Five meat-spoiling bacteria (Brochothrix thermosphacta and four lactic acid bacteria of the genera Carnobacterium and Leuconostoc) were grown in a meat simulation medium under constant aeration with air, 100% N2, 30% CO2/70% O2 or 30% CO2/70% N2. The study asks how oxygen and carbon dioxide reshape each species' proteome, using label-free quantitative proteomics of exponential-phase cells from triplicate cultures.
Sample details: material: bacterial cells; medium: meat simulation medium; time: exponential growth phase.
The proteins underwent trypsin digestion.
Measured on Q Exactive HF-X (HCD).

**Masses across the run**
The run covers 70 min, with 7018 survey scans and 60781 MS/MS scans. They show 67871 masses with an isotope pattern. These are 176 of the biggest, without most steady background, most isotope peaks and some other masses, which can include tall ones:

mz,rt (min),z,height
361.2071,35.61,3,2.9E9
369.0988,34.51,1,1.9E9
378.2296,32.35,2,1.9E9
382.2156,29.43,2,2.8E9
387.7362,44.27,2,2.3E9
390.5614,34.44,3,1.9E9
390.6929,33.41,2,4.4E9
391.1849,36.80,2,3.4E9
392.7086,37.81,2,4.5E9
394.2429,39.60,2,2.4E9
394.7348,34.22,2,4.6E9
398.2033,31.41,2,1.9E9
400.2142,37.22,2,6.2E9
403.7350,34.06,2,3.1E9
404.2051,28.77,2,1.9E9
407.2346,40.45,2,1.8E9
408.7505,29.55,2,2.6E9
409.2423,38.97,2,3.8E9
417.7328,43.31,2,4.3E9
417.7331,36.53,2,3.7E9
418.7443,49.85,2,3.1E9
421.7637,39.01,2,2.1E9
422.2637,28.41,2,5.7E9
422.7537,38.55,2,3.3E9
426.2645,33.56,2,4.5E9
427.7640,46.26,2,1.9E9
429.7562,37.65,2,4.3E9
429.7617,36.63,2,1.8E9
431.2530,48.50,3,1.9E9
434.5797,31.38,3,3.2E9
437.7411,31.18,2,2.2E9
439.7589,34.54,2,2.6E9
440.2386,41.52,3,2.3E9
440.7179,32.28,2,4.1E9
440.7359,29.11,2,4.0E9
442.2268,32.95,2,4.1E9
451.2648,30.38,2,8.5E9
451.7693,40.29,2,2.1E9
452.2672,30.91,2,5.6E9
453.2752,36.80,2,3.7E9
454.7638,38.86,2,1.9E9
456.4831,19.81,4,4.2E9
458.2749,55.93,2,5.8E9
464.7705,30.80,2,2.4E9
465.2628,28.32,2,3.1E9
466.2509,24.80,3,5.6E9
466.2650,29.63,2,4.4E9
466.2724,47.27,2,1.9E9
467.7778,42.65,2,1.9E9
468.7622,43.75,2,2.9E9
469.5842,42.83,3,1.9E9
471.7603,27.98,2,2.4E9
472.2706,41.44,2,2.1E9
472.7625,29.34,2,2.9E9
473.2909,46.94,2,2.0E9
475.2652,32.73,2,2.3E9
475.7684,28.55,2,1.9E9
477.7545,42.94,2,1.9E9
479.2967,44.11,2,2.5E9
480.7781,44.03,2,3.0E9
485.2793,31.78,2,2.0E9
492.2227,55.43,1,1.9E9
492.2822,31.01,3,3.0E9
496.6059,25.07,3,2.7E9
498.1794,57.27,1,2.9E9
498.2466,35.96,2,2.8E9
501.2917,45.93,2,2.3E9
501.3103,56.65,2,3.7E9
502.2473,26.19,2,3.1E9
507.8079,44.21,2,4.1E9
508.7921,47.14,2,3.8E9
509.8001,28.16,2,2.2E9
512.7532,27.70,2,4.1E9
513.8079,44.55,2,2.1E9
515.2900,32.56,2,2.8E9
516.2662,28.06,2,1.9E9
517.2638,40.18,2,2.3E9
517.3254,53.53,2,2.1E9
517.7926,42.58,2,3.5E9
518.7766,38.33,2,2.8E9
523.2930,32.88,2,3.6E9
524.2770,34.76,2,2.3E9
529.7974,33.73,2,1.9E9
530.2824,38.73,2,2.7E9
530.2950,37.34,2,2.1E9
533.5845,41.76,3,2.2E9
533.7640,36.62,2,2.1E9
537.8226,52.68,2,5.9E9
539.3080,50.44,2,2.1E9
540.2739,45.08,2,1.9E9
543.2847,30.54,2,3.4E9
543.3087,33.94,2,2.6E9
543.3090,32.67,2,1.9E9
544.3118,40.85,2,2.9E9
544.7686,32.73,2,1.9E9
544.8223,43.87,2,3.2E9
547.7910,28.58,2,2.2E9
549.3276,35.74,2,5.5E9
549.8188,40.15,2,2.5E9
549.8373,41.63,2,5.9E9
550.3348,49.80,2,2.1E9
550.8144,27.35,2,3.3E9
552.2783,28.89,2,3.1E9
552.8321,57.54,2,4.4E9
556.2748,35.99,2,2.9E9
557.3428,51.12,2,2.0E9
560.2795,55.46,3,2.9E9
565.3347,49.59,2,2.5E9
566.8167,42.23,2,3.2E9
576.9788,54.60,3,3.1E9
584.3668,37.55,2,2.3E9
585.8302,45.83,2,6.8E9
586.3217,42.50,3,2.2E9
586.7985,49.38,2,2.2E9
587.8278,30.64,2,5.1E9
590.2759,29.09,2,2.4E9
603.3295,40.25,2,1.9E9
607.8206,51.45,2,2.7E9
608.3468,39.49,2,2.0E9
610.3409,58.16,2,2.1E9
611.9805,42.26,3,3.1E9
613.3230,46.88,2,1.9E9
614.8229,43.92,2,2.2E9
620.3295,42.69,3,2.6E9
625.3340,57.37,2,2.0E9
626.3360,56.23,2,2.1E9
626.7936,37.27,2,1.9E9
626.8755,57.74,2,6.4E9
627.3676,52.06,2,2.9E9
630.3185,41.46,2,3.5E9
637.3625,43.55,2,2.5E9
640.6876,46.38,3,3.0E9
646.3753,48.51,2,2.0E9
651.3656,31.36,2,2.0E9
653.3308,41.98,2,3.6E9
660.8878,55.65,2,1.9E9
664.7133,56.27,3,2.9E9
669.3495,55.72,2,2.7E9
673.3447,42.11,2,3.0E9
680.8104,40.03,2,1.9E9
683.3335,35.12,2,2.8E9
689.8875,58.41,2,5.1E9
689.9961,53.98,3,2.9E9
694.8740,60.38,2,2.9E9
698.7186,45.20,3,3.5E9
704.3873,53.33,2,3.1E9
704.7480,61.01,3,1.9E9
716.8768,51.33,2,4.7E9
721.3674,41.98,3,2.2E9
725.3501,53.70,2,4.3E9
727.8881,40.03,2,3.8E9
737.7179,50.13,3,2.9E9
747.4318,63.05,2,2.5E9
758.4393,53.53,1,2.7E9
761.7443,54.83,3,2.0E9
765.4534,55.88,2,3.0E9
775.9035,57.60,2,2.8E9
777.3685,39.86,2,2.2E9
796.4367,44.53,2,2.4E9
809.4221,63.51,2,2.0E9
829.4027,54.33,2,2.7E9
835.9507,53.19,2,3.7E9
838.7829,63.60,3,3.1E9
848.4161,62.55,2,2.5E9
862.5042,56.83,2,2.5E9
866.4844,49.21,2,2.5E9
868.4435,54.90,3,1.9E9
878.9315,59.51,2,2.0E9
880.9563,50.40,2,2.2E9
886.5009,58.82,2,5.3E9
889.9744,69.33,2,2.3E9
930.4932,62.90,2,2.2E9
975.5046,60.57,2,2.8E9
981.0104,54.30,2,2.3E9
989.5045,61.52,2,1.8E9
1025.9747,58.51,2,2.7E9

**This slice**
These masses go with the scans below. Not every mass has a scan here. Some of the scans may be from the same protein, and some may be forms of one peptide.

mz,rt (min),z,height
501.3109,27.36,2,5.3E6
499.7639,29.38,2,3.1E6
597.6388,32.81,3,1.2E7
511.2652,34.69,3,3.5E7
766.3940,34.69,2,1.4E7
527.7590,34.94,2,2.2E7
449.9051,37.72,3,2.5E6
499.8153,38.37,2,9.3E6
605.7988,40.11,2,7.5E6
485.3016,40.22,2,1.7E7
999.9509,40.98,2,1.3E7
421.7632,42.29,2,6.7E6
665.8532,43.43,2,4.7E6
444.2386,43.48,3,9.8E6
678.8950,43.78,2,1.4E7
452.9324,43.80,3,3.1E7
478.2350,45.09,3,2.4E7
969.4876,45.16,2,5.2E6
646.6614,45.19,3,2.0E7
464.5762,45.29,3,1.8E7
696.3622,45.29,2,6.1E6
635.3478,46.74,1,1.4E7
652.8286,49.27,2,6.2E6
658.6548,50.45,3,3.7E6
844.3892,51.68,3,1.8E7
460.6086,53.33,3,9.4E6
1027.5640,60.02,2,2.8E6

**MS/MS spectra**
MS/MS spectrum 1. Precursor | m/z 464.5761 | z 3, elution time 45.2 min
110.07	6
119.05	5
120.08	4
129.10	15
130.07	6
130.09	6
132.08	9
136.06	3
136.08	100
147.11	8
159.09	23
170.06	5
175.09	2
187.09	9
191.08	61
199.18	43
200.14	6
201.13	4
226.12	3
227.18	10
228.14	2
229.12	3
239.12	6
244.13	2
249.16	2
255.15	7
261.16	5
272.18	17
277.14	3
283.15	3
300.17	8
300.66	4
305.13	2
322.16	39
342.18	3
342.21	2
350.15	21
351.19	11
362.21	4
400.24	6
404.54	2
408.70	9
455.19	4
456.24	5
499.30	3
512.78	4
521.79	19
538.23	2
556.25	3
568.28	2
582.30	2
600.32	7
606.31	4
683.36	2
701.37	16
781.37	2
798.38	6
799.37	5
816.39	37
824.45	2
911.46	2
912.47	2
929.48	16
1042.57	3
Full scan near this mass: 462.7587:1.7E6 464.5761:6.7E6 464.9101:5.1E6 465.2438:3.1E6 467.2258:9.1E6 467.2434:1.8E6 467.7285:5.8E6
Match: YWLIDTHTTNK
Estimated confidence: 99%
Peak labels:
110.07 Imm-H
129.10 y1-18
130.09 y1-17
136.08 Imm-Y
147.11 y1
159.09 Imm-W
199.18 internal-LI-28
201.13 internal-ID-28
227.18 internal-LI
229.12 internal-ID
239.12 internal-TH
244.13 y2-17
261.16 y2
272.18 internal-WL-28
300.17 internal-WL
300.66 y5^2
322.16 a2
342.18 y6-18^2
342.21 internal-LID
350.15 b2
351.19 y6^2
362.21 y3
408.70 y7^2
455.19 internal-DTHT
456.24 y8-18^2
512.78 y9-18^2
521.79 y9^2
582.30 y5-18
600.32 y5
606.31 y10-17^2
683.36 y6-18
701.37 y6
798.38 y7-18
799.37 y7-17
816.39 y7
911.46 y8-18
912.47 y8-18 isotope
929.48 y8
1042.57 y9

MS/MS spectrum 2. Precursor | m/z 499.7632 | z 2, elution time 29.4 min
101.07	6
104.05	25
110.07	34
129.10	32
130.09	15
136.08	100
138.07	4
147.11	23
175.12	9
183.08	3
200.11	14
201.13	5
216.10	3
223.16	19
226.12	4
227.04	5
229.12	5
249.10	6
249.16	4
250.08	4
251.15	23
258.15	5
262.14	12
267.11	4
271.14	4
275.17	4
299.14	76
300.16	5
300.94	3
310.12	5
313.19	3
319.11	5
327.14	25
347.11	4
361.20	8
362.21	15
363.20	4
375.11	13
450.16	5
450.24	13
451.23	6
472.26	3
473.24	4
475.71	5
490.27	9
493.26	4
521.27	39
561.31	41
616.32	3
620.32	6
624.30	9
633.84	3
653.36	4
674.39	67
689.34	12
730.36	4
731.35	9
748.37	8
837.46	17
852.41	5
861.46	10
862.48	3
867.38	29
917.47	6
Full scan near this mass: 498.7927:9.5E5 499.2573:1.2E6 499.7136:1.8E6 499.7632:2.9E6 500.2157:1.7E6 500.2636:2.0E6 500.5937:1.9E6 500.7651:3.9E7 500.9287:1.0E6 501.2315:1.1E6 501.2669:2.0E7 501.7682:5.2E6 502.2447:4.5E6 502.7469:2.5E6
Match: HLQGGMLDK
Estimated confidence: 99%
Peak labels:
101.07 Imm-Q
104.05 Imm-M
110.07 Imm-H
129.10 y1-18
130.09 y1-17
147.11 y1
223.16 a2
251.15 b2
262.14 y2
361.20 b3-18
493.26 b5
620.32 y6
624.30 b6
730.36 y7-18
731.35 y7-17
748.37 y7
852.41 b8
861.46 y8

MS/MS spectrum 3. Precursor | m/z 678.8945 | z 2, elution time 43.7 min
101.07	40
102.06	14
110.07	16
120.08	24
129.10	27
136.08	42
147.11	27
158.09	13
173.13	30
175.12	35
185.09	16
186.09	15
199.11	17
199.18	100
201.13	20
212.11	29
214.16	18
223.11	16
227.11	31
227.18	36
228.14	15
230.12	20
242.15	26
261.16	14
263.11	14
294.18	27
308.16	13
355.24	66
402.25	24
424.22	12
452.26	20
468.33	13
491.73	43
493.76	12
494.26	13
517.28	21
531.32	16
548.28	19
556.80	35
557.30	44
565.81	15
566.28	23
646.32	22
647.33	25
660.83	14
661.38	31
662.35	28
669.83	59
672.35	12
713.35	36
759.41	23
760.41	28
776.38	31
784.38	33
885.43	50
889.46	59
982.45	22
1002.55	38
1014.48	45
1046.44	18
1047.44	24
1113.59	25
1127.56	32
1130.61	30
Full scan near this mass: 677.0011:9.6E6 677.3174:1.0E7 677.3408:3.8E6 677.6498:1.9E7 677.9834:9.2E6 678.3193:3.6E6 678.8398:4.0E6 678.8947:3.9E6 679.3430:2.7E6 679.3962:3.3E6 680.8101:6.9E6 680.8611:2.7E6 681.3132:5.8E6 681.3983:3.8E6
Match: LIQILNTHYNK
Estimated confidence: 99%
Peak labels:
101.07 Imm-Q
110.07 Imm-H
129.10 y1-18
136.08 Imm-Y
147.11 y1
199.18 a2
227.18 b2
261.16 y2
355.24 b3
424.22 y3
468.33 b4
556.80 y9-18^2
557.30 y9-17^2
565.81 y9^2
776.38 y6
889.46 y7
1002.55 y8
1113.59 y9-17
1130.61 y9
Probably mixed in: QTIETAFNNYR, 2+, precursor 678.84. Ions: y1 175.12, b2 230.12, y5 713.35, y6 784.38, y7 885.43, y8 1014.48, y9 1127.56

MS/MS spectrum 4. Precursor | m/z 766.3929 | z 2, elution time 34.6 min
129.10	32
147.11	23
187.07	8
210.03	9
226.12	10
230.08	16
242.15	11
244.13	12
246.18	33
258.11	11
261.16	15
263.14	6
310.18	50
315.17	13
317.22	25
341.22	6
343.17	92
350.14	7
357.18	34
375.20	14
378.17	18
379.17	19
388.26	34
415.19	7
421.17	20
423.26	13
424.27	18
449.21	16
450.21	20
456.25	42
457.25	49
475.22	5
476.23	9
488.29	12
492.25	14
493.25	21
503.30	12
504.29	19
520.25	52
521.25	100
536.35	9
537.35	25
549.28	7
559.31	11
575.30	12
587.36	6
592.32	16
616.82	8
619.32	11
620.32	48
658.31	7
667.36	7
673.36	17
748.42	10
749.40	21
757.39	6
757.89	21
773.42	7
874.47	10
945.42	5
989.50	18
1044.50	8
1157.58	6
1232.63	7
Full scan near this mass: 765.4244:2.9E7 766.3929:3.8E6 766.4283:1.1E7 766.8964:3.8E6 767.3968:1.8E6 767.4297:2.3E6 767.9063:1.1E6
Match: ADIDKDTGEVLNNK
Estimated confidence: 99%
Peak labels:
129.10 y1-18
147.11 y1
187.07 b2
244.13 y2-17
261.16 y2
375.20 y3
415.19 b4
488.29 y4
559.31 y10^2
587.36 y5
616.82 y11^2
658.31 b6
673.36 y12^2
757.39 parent-18^2
773.42 y7
874.47 y8
945.42 b9
989.50 y9
1044.50 b10
1157.58 b11
1232.63 y11

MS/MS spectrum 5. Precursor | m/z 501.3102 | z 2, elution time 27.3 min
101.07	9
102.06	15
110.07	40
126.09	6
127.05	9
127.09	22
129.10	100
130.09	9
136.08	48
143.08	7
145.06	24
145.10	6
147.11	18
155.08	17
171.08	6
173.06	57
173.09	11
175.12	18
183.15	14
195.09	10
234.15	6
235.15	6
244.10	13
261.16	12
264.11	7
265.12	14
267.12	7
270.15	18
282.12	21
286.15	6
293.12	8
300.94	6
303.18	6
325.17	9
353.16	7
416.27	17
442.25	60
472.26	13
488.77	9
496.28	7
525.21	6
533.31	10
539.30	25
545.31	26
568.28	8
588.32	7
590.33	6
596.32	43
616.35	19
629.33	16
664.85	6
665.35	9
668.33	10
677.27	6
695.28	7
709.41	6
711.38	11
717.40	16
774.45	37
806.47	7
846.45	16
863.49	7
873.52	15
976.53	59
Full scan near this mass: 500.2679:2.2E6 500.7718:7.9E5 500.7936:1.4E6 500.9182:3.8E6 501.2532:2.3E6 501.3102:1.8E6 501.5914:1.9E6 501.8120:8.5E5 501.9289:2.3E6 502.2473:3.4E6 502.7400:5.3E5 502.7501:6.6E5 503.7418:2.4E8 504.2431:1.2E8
Match: KVAIETVNK
Estimated confidence: 90%
Peak labels:
130.09 y1-17
147.11 y1
261.16 y2
774.45 y7
873.52 y8

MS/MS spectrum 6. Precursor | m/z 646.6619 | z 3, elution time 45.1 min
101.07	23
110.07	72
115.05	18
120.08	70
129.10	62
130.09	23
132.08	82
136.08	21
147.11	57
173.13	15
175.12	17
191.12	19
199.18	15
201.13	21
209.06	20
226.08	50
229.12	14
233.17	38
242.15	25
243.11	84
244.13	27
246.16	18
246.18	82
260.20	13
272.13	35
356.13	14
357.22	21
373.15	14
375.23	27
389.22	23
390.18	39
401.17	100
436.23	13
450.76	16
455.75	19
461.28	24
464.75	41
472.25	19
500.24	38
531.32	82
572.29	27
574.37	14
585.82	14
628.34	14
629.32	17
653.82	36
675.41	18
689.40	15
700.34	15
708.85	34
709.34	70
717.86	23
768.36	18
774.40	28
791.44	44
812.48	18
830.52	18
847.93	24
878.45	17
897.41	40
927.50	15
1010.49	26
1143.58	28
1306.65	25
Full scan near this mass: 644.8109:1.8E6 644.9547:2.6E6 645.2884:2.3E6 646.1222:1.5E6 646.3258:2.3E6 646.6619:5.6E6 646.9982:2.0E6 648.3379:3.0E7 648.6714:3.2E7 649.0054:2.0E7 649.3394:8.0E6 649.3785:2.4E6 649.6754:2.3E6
Match: NQFIQYSEDHTIGSGLK at M+1
Estimated confidence: 99%
Peak labels:
101.07 Imm-Q
110.07 Imm-H
120.08 Imm-F
129.10 y1-18
130.09 y1-17
136.08 Imm-Y
147.11 y1
226.08 b2-17
242.15 internal-IQ
243.11 b2
260.20 y2
373.15 b3-17
389.22 internal-QFI
390.18 b3
461.28 y5
572.29 y11^2
574.37 y6
653.82 y12^2
675.41 y7
708.85 y13-18^2
709.34 y13-17^2
717.86 y13^2
774.40 y14^2
812.48 y8
847.93 y15^2
927.50 y9
1143.58 y11
1306.65 y12

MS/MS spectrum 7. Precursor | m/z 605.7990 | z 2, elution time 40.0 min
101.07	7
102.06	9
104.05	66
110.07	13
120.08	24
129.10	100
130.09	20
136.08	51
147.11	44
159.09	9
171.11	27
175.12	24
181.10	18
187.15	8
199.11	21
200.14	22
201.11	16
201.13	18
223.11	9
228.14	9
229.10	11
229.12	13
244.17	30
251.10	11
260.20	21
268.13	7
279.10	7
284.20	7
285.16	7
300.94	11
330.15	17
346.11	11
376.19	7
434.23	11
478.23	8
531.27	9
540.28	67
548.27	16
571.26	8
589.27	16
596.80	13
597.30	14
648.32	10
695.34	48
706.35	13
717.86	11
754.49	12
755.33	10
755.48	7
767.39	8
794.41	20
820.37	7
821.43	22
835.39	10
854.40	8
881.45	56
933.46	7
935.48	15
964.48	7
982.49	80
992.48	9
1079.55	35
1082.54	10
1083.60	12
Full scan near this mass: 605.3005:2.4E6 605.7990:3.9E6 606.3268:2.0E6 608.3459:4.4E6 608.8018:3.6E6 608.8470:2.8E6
Match: MPTSVFNGTEK
Estimated confidence: 99%
Peak labels:
102.06 Imm-E
104.05 Imm-M
120.08 Imm-F
129.10 y1-18
130.09 y1-17
147.11 y1
171.11 internal-PT-28
181.10 internal-PT-18
199.11 internal-PT
201.11 a2
330.15 b3
434.23 y4
531.27 y10-18^2
540.28 y10^2
548.27 y5
596.80 parent-18^2
597.30 parent-18^2 isotope
695.34 y6
794.41 y7
881.45 y8
964.48 y9-18
982.49 y9
1079.55 y10

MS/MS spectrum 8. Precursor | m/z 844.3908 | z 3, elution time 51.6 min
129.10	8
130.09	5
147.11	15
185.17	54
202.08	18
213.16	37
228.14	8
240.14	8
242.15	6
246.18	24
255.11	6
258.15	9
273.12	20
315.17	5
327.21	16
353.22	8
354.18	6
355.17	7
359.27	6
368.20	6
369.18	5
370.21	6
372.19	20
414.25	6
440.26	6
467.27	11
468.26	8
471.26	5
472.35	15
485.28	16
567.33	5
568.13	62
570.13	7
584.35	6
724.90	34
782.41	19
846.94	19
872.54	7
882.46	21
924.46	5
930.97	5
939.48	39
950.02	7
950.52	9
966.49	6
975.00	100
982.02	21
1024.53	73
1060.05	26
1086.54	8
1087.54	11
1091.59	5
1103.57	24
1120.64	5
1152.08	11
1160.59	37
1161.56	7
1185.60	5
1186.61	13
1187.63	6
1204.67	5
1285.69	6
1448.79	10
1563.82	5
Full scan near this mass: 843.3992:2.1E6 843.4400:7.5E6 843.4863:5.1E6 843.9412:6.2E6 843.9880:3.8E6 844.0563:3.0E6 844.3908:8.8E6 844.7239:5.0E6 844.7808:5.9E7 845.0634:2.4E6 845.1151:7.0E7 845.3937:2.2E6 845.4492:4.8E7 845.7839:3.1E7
Match: no peptide assigned

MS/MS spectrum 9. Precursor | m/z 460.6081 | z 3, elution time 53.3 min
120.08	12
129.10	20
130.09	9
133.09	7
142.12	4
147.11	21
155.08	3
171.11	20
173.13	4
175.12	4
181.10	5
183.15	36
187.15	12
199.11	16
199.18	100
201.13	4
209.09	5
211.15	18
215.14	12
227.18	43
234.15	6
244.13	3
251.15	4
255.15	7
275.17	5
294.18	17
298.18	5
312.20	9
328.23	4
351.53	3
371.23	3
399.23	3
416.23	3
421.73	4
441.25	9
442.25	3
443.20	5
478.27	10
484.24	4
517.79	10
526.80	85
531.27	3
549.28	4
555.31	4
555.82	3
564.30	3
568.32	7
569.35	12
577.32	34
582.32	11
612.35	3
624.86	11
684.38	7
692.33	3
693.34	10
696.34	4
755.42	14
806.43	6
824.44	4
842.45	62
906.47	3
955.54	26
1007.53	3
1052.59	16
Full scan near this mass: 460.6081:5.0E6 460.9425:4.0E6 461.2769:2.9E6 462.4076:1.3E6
Match: ILTPLSADKFFK
Estimated confidence: 99%
Peak labels:
120.08 Imm-F
129.10 y1-18
130.09 y1-17
147.11 y1
171.11 internal-TP-28
173.13 internal-LS-28
181.10 internal-TP-18
183.15 internal-PL-28
187.15 internal-LT-28
199.11 internal-TP
199.18 a2
201.13 internal-LS
211.15 internal-PL
215.14 internal-LT
227.18 b2
244.13 internal-DK
294.18 y2
298.18 internal-PLS
312.20 internal-LTP
328.23 b3
351.53 y9^3
399.23 internal-TPLS
421.73 y7^2
441.25 y3
478.27 y8^2
484.24 internal-PLSAD
517.79 y9-18^2
526.80 y9^2
568.32 y10-18^2
569.35 y4
577.32 y10^2
612.35 internal-PLSADK
624.86 y11-18^2
684.38 y5
755.42 y6
824.44 y7-18
842.45 y7
955.54 y8
1052.59 y9

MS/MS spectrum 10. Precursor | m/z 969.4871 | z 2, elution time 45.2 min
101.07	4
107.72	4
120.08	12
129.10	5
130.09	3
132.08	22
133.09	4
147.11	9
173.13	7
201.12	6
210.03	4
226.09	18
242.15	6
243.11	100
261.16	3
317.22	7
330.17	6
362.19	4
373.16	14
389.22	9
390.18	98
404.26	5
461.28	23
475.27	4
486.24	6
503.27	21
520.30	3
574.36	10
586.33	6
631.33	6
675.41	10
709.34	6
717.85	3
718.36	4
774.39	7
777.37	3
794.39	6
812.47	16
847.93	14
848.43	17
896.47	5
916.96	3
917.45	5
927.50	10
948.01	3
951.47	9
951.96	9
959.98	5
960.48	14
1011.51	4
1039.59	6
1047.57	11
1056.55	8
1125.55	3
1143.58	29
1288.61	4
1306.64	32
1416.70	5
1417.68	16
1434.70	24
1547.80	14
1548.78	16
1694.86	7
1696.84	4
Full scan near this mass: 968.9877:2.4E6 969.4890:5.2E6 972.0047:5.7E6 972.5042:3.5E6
Match: NQFIQYSEDHTIGSGLK at M+1
Estimated confidence: 99%
Peak labels:
101.07 Imm-Q
120.08 Imm-F
129.10 y1-18
130.09 y1-17
147.11 y1
226.09 b2-17
242.15 internal-IQ
243.11 b2
261.16 internal-FI
317.22 y3
362.19 a3
373.16 b3-17
389.22 internal-QFI
390.18 b3
404.26 y4
461.28 y5
475.27 a4
486.24 b4-17
503.27 b4
574.36 y6
631.33 b5
675.41 y7
709.34 y13-17^2
717.85 y13^2
718.36 y13^2 isotope
774.39 y14^2
777.37 b6-17
794.39 b6
812.47 y8
847.93 y15^2
848.43 y15^2 isotope
927.50 y9
959.98 parent-18^2
960.48 parent-17^2
1056.55 y10
1143.58 y11
1306.64 y12
1416.70 y13-18
1417.68 y13-17
1434.70 y13
1547.80 y14
1694.86 y15

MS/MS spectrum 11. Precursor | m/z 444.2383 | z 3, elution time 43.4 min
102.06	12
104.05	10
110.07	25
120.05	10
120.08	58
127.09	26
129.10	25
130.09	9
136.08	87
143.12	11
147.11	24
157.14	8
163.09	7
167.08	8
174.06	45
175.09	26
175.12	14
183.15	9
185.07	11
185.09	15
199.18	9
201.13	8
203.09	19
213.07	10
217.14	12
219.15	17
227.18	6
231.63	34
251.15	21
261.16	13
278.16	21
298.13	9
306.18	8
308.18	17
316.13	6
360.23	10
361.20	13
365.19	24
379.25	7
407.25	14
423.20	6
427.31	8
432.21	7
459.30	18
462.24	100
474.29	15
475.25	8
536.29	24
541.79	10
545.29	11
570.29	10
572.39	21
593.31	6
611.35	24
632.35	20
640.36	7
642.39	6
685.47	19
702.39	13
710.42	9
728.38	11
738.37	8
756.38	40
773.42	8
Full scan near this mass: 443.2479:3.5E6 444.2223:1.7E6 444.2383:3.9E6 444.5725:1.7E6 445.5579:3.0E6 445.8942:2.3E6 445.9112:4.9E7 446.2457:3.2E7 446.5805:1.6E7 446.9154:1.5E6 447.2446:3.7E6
Match: LHGVEYGLPSMK
Estimated confidence: 99%
Peak labels:
102.06 Imm-E
104.05 Imm-M
110.07 Imm-H
129.10 y1-18
130.09 y1-17
136.08 Imm-Y
147.11 y1
167.08 internal-PS-18
185.09 internal-PS
231.63 y4^2
251.15 b2
278.16 y2
298.13 internal-PSM-18
308.18 b3
316.13 internal-PSM
365.19 y3
379.25 a4
407.25 b4
423.20 internal-HGVE
462.24 y4
536.29 b5
632.35 y6
728.38 a7
738.37 b7-18
756.38 b7

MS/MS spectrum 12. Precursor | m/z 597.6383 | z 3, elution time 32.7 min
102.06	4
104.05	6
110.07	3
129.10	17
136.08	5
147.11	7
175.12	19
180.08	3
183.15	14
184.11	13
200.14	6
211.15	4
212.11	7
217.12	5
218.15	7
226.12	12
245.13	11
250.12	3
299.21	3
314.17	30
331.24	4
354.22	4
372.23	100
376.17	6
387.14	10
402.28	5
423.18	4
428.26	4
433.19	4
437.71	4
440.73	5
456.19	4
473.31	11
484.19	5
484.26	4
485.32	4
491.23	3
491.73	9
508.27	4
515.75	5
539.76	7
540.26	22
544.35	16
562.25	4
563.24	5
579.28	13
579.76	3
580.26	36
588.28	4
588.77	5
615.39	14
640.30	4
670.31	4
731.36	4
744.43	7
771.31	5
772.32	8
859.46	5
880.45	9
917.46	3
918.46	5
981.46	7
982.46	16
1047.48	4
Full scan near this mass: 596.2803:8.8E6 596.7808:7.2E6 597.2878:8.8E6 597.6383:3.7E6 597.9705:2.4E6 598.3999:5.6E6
Match: AKVETSDNSDEAAAALAK
Estimated confidence: 99%
Peak labels:
102.06 Imm-E
129.10 y1-18
147.11 y1
200.14 b2
218.15 y2
299.21 b3
331.24 y3
402.28 y4
428.26 b4
473.31 y5
544.35 y6
579.76 b11-18^2
615.39 y7
731.36 b7
744.43 y8
859.46 y9
1047.48 b10

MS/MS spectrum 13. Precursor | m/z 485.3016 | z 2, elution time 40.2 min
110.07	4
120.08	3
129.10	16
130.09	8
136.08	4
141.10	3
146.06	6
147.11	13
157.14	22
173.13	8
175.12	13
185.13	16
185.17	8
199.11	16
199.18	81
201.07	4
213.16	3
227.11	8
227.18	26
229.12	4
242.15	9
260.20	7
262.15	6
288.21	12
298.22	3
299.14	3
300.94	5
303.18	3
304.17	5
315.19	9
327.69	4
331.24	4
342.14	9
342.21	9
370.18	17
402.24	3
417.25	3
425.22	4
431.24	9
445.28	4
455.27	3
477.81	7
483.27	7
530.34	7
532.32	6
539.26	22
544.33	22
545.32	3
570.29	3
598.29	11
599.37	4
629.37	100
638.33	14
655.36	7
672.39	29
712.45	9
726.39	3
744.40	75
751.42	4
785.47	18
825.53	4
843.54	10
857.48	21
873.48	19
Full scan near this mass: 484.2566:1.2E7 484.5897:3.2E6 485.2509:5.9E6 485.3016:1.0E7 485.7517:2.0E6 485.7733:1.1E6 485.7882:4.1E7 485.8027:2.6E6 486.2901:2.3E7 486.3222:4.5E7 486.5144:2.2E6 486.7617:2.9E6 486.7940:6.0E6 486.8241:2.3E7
Match: ALIQIQQR
Estimated confidence: 99%
Peak labels:
157.14 a2
175.12 y1
185.13 b2
298.22 b3
303.18 y2
431.24 y3
544.33 y4
655.36 y5-17
672.39 y5
785.47 y6

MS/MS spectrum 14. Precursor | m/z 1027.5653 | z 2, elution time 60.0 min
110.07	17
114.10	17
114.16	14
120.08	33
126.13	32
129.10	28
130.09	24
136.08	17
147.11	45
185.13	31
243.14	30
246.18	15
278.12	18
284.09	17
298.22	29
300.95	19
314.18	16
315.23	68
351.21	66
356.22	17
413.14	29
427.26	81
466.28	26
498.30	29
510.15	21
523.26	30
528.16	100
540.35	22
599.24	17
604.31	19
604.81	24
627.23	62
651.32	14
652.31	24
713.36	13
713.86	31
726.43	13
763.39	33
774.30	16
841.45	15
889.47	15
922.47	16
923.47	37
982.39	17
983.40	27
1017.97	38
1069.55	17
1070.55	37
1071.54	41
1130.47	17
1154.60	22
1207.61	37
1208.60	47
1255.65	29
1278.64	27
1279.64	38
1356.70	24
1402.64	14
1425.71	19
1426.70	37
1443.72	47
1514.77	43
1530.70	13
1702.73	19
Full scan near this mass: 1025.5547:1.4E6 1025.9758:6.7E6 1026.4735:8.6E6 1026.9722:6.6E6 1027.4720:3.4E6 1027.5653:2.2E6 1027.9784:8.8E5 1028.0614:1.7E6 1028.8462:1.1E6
Match: ALIEIASTTNAQDFLGYVK
Estimated confidence: 90%
Peak labels:
120.08 Imm-F
129.10 y1-18
130.09 y1-17
136.08 Imm-Y
147.11 y1
185.13 b2
246.18 y2
298.22 b3
314.18 internal-EIA
356.22 internal-LIE
427.26 b4
466.28 y4
540.35 b5
713.36 y13-18^2
713.86 y13-17^2
726.43 y6
841.45 y7
1154.60 y10
1255.65 y11
1356.70 y12
1425.71 y13-18
1426.70 y13-17
1443.72 y13
1514.77 y14

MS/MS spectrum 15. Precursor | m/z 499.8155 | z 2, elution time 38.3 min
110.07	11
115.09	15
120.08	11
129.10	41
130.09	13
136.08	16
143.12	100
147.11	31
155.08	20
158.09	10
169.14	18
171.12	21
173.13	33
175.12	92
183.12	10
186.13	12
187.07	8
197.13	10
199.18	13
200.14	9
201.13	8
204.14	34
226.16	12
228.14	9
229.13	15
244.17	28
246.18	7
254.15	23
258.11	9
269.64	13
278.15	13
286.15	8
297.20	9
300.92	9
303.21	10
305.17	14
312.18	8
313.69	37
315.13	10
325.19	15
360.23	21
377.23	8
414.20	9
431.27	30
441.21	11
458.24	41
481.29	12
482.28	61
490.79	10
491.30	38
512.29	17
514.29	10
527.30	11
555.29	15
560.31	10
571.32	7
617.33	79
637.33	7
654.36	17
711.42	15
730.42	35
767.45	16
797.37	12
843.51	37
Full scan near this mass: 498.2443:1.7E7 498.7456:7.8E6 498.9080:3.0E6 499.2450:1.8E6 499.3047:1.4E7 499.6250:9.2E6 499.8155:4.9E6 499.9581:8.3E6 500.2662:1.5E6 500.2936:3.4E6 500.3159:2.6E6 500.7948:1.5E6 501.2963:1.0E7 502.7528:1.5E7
Match: RLEAAGLIR
Estimated confidence: 90%
Peak labels:
158.09 y1-17
175.12 y1
490.79 parent-18^2
491.30 parent-17^2
711.42 b7

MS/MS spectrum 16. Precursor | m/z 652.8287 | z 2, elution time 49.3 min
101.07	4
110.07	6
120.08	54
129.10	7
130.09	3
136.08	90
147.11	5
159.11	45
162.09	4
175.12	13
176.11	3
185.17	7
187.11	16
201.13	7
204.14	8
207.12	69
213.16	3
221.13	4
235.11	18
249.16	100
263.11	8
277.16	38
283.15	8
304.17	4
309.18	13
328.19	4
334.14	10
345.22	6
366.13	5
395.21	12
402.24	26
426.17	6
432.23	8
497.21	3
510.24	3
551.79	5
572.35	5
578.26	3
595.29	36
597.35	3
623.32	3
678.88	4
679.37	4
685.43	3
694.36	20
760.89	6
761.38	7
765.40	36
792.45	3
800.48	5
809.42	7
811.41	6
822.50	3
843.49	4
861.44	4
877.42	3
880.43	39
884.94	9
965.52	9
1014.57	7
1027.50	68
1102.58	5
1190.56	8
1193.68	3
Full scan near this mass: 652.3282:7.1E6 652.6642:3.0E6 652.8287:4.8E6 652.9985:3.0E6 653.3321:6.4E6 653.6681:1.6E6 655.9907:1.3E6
Match: LYFDAVYQER at M+1
Estimated confidence: 99%
Peak labels:
101.07 Imm-Q
120.08 Imm-F
136.08 Imm-Y
175.12 y1
235.11 internal-FD-28
249.16 a2
263.11 internal-FD
277.16 b2
304.17 y2
334.14 internal-FDA
426.17 internal-YFD
432.23 y3
497.21 internal-YFDA
578.26 y4-17
595.29 y4
694.36 y5
765.40 y6
880.43 y7
1027.50 y8
1190.56 y9

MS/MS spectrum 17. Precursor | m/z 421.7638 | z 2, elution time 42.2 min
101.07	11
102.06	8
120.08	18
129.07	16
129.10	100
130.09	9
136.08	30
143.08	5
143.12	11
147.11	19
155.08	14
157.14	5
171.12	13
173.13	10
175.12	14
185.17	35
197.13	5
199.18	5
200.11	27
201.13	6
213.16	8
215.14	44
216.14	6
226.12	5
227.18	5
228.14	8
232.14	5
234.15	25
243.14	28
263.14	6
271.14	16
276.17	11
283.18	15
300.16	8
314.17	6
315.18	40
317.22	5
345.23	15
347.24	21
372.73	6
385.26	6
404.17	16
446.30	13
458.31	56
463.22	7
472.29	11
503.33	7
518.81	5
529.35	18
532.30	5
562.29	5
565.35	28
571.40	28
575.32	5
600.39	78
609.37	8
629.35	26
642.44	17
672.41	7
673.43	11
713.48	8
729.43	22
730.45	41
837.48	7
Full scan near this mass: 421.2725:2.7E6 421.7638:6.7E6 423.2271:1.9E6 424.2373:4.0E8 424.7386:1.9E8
Match: LEAAGLIR
Estimated confidence: 99%
Peak labels:
102.06 Imm-E
175.12 y1
215.14 a2
243.14 b2
314.17 b3
458.31 y4
529.35 y5
600.39 y6
729.43 y7
Probably mixed in: GAAAIIIGR, 2+, precursor 421.27. Ions: b2 129.07, b3 200.11, y2 232.14, b4 271.14, y3 345.23, y5 571.40, y6 642.44, y7 713.48

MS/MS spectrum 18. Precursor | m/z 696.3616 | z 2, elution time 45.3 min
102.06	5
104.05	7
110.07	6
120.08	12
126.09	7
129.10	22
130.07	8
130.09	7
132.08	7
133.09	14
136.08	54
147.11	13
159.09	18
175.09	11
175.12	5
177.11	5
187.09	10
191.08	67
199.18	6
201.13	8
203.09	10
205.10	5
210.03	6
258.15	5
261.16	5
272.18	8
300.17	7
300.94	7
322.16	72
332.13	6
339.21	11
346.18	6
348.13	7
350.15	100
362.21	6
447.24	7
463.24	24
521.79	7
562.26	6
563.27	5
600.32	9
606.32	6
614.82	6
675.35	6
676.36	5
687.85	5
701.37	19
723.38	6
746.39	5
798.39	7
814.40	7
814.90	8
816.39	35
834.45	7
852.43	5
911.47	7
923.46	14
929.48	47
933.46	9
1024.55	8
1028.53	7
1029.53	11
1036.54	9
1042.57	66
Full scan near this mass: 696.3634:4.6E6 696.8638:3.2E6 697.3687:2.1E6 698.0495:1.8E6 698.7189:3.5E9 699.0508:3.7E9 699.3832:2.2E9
Same neutral mass as scan 1, at another charge and at about the same time. Recurring here: that scan's y2, y3, y5, y6, y7, y8, y9 and y9^2.
Match: YWLIDTHTTNK
Estimated confidence: 99%
Peak labels:
110.07 Imm-H
129.10 y1-18
130.09 y1-17
136.08 Imm-Y
147.11 y1
159.09 Imm-W
261.16 y2
272.18 internal-WL-28
300.17 internal-WL
322.16 a2
350.15 b2
362.21 y3
463.24 b3
521.79 y9^2
600.32 y5
606.32 y10-17^2
614.82 y10^2
687.85 parent-17^2
701.37 y6
798.39 y7-18
816.39 y7
911.47 y8-18
929.48 y8
1024.55 y9-18
1042.57 y9

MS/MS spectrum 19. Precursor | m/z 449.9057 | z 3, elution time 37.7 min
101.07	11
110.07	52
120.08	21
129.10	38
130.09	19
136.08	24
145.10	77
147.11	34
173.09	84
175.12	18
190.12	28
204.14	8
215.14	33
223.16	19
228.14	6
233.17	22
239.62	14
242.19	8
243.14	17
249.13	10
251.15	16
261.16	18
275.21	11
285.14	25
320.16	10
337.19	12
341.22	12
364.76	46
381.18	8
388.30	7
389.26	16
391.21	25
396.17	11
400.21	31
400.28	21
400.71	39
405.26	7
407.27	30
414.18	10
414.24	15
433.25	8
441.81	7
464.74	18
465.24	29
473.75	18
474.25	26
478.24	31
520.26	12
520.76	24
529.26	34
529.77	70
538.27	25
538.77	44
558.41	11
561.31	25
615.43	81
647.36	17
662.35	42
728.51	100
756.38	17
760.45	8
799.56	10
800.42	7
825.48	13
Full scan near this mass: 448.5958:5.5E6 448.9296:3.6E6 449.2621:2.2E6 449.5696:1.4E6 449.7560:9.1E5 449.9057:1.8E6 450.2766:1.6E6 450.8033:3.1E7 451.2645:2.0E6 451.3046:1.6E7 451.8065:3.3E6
Match: LHGVEYGLPSM(+15.99)K at M+1
Estimated confidence: 65%
Other candidates: anything else (35%)
Peak labels:
110.07 Imm-H
129.10 y1-18
130.09 y1-17
136.08 Imm-Y
147.11 y1
223.16 a2
239.62 y4^2
251.15 b2
381.18 y3
414.24 y4-64
478.24 y4
520.26 y9^2
520.76 y9^2 isotope
756.38 b7

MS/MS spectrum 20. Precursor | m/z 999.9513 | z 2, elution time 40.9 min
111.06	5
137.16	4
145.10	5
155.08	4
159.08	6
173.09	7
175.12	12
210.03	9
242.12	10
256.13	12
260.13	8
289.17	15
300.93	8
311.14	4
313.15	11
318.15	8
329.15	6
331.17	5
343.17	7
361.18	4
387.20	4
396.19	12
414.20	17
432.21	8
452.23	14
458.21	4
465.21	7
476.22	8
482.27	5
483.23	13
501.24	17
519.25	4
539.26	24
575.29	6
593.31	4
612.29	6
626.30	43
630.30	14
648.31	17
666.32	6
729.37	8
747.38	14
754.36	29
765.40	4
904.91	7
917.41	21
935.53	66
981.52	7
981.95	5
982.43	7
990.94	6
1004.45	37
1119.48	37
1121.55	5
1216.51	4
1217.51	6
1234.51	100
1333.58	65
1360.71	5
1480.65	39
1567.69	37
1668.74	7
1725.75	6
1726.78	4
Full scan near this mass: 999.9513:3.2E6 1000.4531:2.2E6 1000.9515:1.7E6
Match: ATTGTSFVDDSYQSSYNR
Estimated confidence: 99%
Peak labels:
145.10 a2
155.08 b2-18
159.08 internal-TG
173.09 b2
175.12 y1
242.12 internal-TTG-18
256.13 b3-18
260.13 internal-TTG
289.17 y2
313.15 b4-18
331.17 b4
361.18 internal-TTGT
414.20 b5-18
432.21 b5
452.23 y3
501.24 b6-18
519.25 b6
539.26 y4
626.30 y5
648.31 b7-18
666.32 b7
747.38 b8-18
754.36 y6
917.41 y7
990.94 parent-18^2
1004.45 y8
1119.48 y9
1216.51 y10-18
1217.51 y10-18 isotope
1234.51 y10
1333.58 y11
1480.65 y12
1567.69 y13
1668.74 y14
1725.75 y15

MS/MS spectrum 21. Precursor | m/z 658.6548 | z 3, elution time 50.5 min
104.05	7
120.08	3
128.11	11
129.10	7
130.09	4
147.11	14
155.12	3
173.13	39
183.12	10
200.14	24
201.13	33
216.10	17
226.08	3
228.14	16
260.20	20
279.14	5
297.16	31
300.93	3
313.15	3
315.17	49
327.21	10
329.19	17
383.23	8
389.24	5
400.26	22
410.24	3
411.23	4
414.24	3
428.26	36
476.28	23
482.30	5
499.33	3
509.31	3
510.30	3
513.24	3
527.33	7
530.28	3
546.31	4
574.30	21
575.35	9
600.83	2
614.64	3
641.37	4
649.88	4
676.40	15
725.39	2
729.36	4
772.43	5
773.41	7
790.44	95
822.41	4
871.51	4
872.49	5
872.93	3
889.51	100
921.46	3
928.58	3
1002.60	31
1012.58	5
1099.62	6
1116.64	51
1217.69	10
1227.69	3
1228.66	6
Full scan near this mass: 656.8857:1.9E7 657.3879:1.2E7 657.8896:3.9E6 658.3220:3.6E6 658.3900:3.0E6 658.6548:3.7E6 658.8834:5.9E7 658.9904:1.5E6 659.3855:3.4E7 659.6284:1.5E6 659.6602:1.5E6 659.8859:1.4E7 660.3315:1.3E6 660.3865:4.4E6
Match: no peptide assigned

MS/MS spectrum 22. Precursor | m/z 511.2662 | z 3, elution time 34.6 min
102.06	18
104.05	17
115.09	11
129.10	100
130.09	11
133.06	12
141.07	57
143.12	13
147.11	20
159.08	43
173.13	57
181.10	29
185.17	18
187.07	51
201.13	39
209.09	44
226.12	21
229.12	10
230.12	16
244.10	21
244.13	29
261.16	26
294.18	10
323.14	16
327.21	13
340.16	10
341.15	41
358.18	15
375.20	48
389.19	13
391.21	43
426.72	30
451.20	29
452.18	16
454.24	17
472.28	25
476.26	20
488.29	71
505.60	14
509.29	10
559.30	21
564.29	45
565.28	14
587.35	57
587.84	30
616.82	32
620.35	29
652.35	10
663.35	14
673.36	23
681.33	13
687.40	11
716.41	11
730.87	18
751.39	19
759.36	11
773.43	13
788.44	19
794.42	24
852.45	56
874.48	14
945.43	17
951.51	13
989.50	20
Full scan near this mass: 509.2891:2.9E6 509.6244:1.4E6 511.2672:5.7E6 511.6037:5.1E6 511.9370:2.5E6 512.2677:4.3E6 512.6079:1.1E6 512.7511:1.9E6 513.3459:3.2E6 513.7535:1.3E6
Same neutral mass as scan 4, at another charge and at about the same time. Recurring here: that scan's y4, y5, y7, y8, y9, y10^2, y11^2 and y12^2.
Match: ADIDKDTGEVLNNK
Estimated confidence: 99%
Peak labels:
102.06 Imm-E
129.10 y1-18
130.09 y1-17
147.11 y1
159.08 a2
187.07 b2
244.13 y2-17
261.16 y2
294.18 y5^2
327.21 internal-VLN
358.18 y3-17
375.20 y3
488.29 y4
559.30 y10^2
587.35 y5
616.82 y11^2
673.36 y12^2
716.41 y6
730.87 y13^2
759.36 b7
773.43 y7
874.48 y8
945.43 b9
989.50 y9
Probably mixed in: QPDQIVTMTKPM(+15.99)K, 3+, precursor 511.61. Ions: b2 226.12, b3 341.15, y3 391.21, y5 620.35, y6 751.39, y7 852.45, y8 951.51

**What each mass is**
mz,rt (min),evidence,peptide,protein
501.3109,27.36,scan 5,KVAIETVNK,DnaD domain protein (A0AB35FXR4)
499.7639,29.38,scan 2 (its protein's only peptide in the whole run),HLQGGMLDK,DedA family protein (A0AB35FY74) (rests on one peptide)
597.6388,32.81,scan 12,AKVETSDNSDEAAAALAK,DnaD domain protein (A0AB35FXR4)
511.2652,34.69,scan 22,ADIDKDTGEVLNNK,Replication protein RepB C-terminal domain-containing protein (A0ABS7V3L8)
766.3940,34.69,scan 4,ADIDKDTGEVLNNK,Replication protein RepB C-terminal domain-containing protein (A0ABS7V3L8)
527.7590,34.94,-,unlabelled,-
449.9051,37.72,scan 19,LHGVEYGLPSM(+15.99)K at M+1 (uncertain),"Replication protein RepB C-terminal domain-containing protein (A0ABS7V3L8), if the peptide is right"
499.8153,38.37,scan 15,RLEAAGLIR,DnaD domain protein (A0AB35FXR4)
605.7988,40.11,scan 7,MPTSVFNGTEK,"1,4-beta-N-acetylmuramidase (A0AB35G1H0)"
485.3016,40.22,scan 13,ALIQIQQR,DnaD domain protein (A0AB35FXR4)
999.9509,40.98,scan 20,ATTGTSFVDDSYQSSYNR,"1,4-beta-N-acetylmuramidase (A0AB35G1H0)"
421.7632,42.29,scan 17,LEAAGLIR,DnaD domain protein (A0AB35FXR4)
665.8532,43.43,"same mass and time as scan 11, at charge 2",LHGVEYGLPSMK,Replication protein RepB C-terminal domain-containing protein (A0ABS7V3L8)
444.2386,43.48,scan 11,LHGVEYGLPSMK,Replication protein RepB C-terminal domain-containing protein (A0ABS7V3L8)
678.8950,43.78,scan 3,LIQILNTHYNK,"1,4-beta-N-acetylmuramidase (A0AB35G1H0)"
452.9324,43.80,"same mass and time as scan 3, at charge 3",LIQILNTHYNK,"1,4-beta-N-acetylmuramidase (A0AB35G1H0)"
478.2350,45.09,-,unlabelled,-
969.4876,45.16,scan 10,NQFIQYSEDHTIGSGLK at M+1,"1,4-beta-N-acetylmuramidase (A0AB35G1H0)"
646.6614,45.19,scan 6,NQFIQYSEDHTIGSGLK at M+1,"1,4-beta-N-acetylmuramidase (A0AB35G1H0)"
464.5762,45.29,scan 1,YWLIDTHTTNK,"1,4-beta-N-acetylmuramidase (A0AB35G1H0)"
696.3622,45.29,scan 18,YWLIDTHTTNK,"1,4-beta-N-acetylmuramidase (A0AB35G1H0)"
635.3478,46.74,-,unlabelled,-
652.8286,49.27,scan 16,LYFDAVYQER at M+1,Replication protein RepB C-terminal domain-containing protein (A0ABS7V3L8)
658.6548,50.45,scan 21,unlabelled,-
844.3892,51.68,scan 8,unlabelled,-
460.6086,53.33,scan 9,ILTPLSADKFFK,DnaD domain protein (A0AB35FXR4)
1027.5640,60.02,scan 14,ALIEIASTTNAQDFLGYVK,DnaD domain protein (A0AB35FXR4)

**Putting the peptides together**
- Scans 1, 3, 6, 7, 10, 18 and 20: 5 peptides of 1,4-beta-N-acetylmuramidase (KII88_08815, A0AB35G1H0). These scans cover residues 84-101, 162-172, 195-205, 209-225 and 229-239 of its 245 residues.
- Scans 4, 11, 16 and 22: 3 peptides of Replication protein RepB C-terminal domain-containing protein (KIJ07_04640, A0ABS7V3L8). These scans cover residues 26-37, 52-61 and 66-79 of its 79 residues. Scan 19 may belong here too.
- Scans 5, 9, 12, 13, 14, 15 and 17: 7 peptides of DnaD domain protein (KII88_01965, A0AB35FXR4). These scans cover residues 87-95, 111-122, 263-271, 292-310, 379-386 and 423-440 of its 448 residues.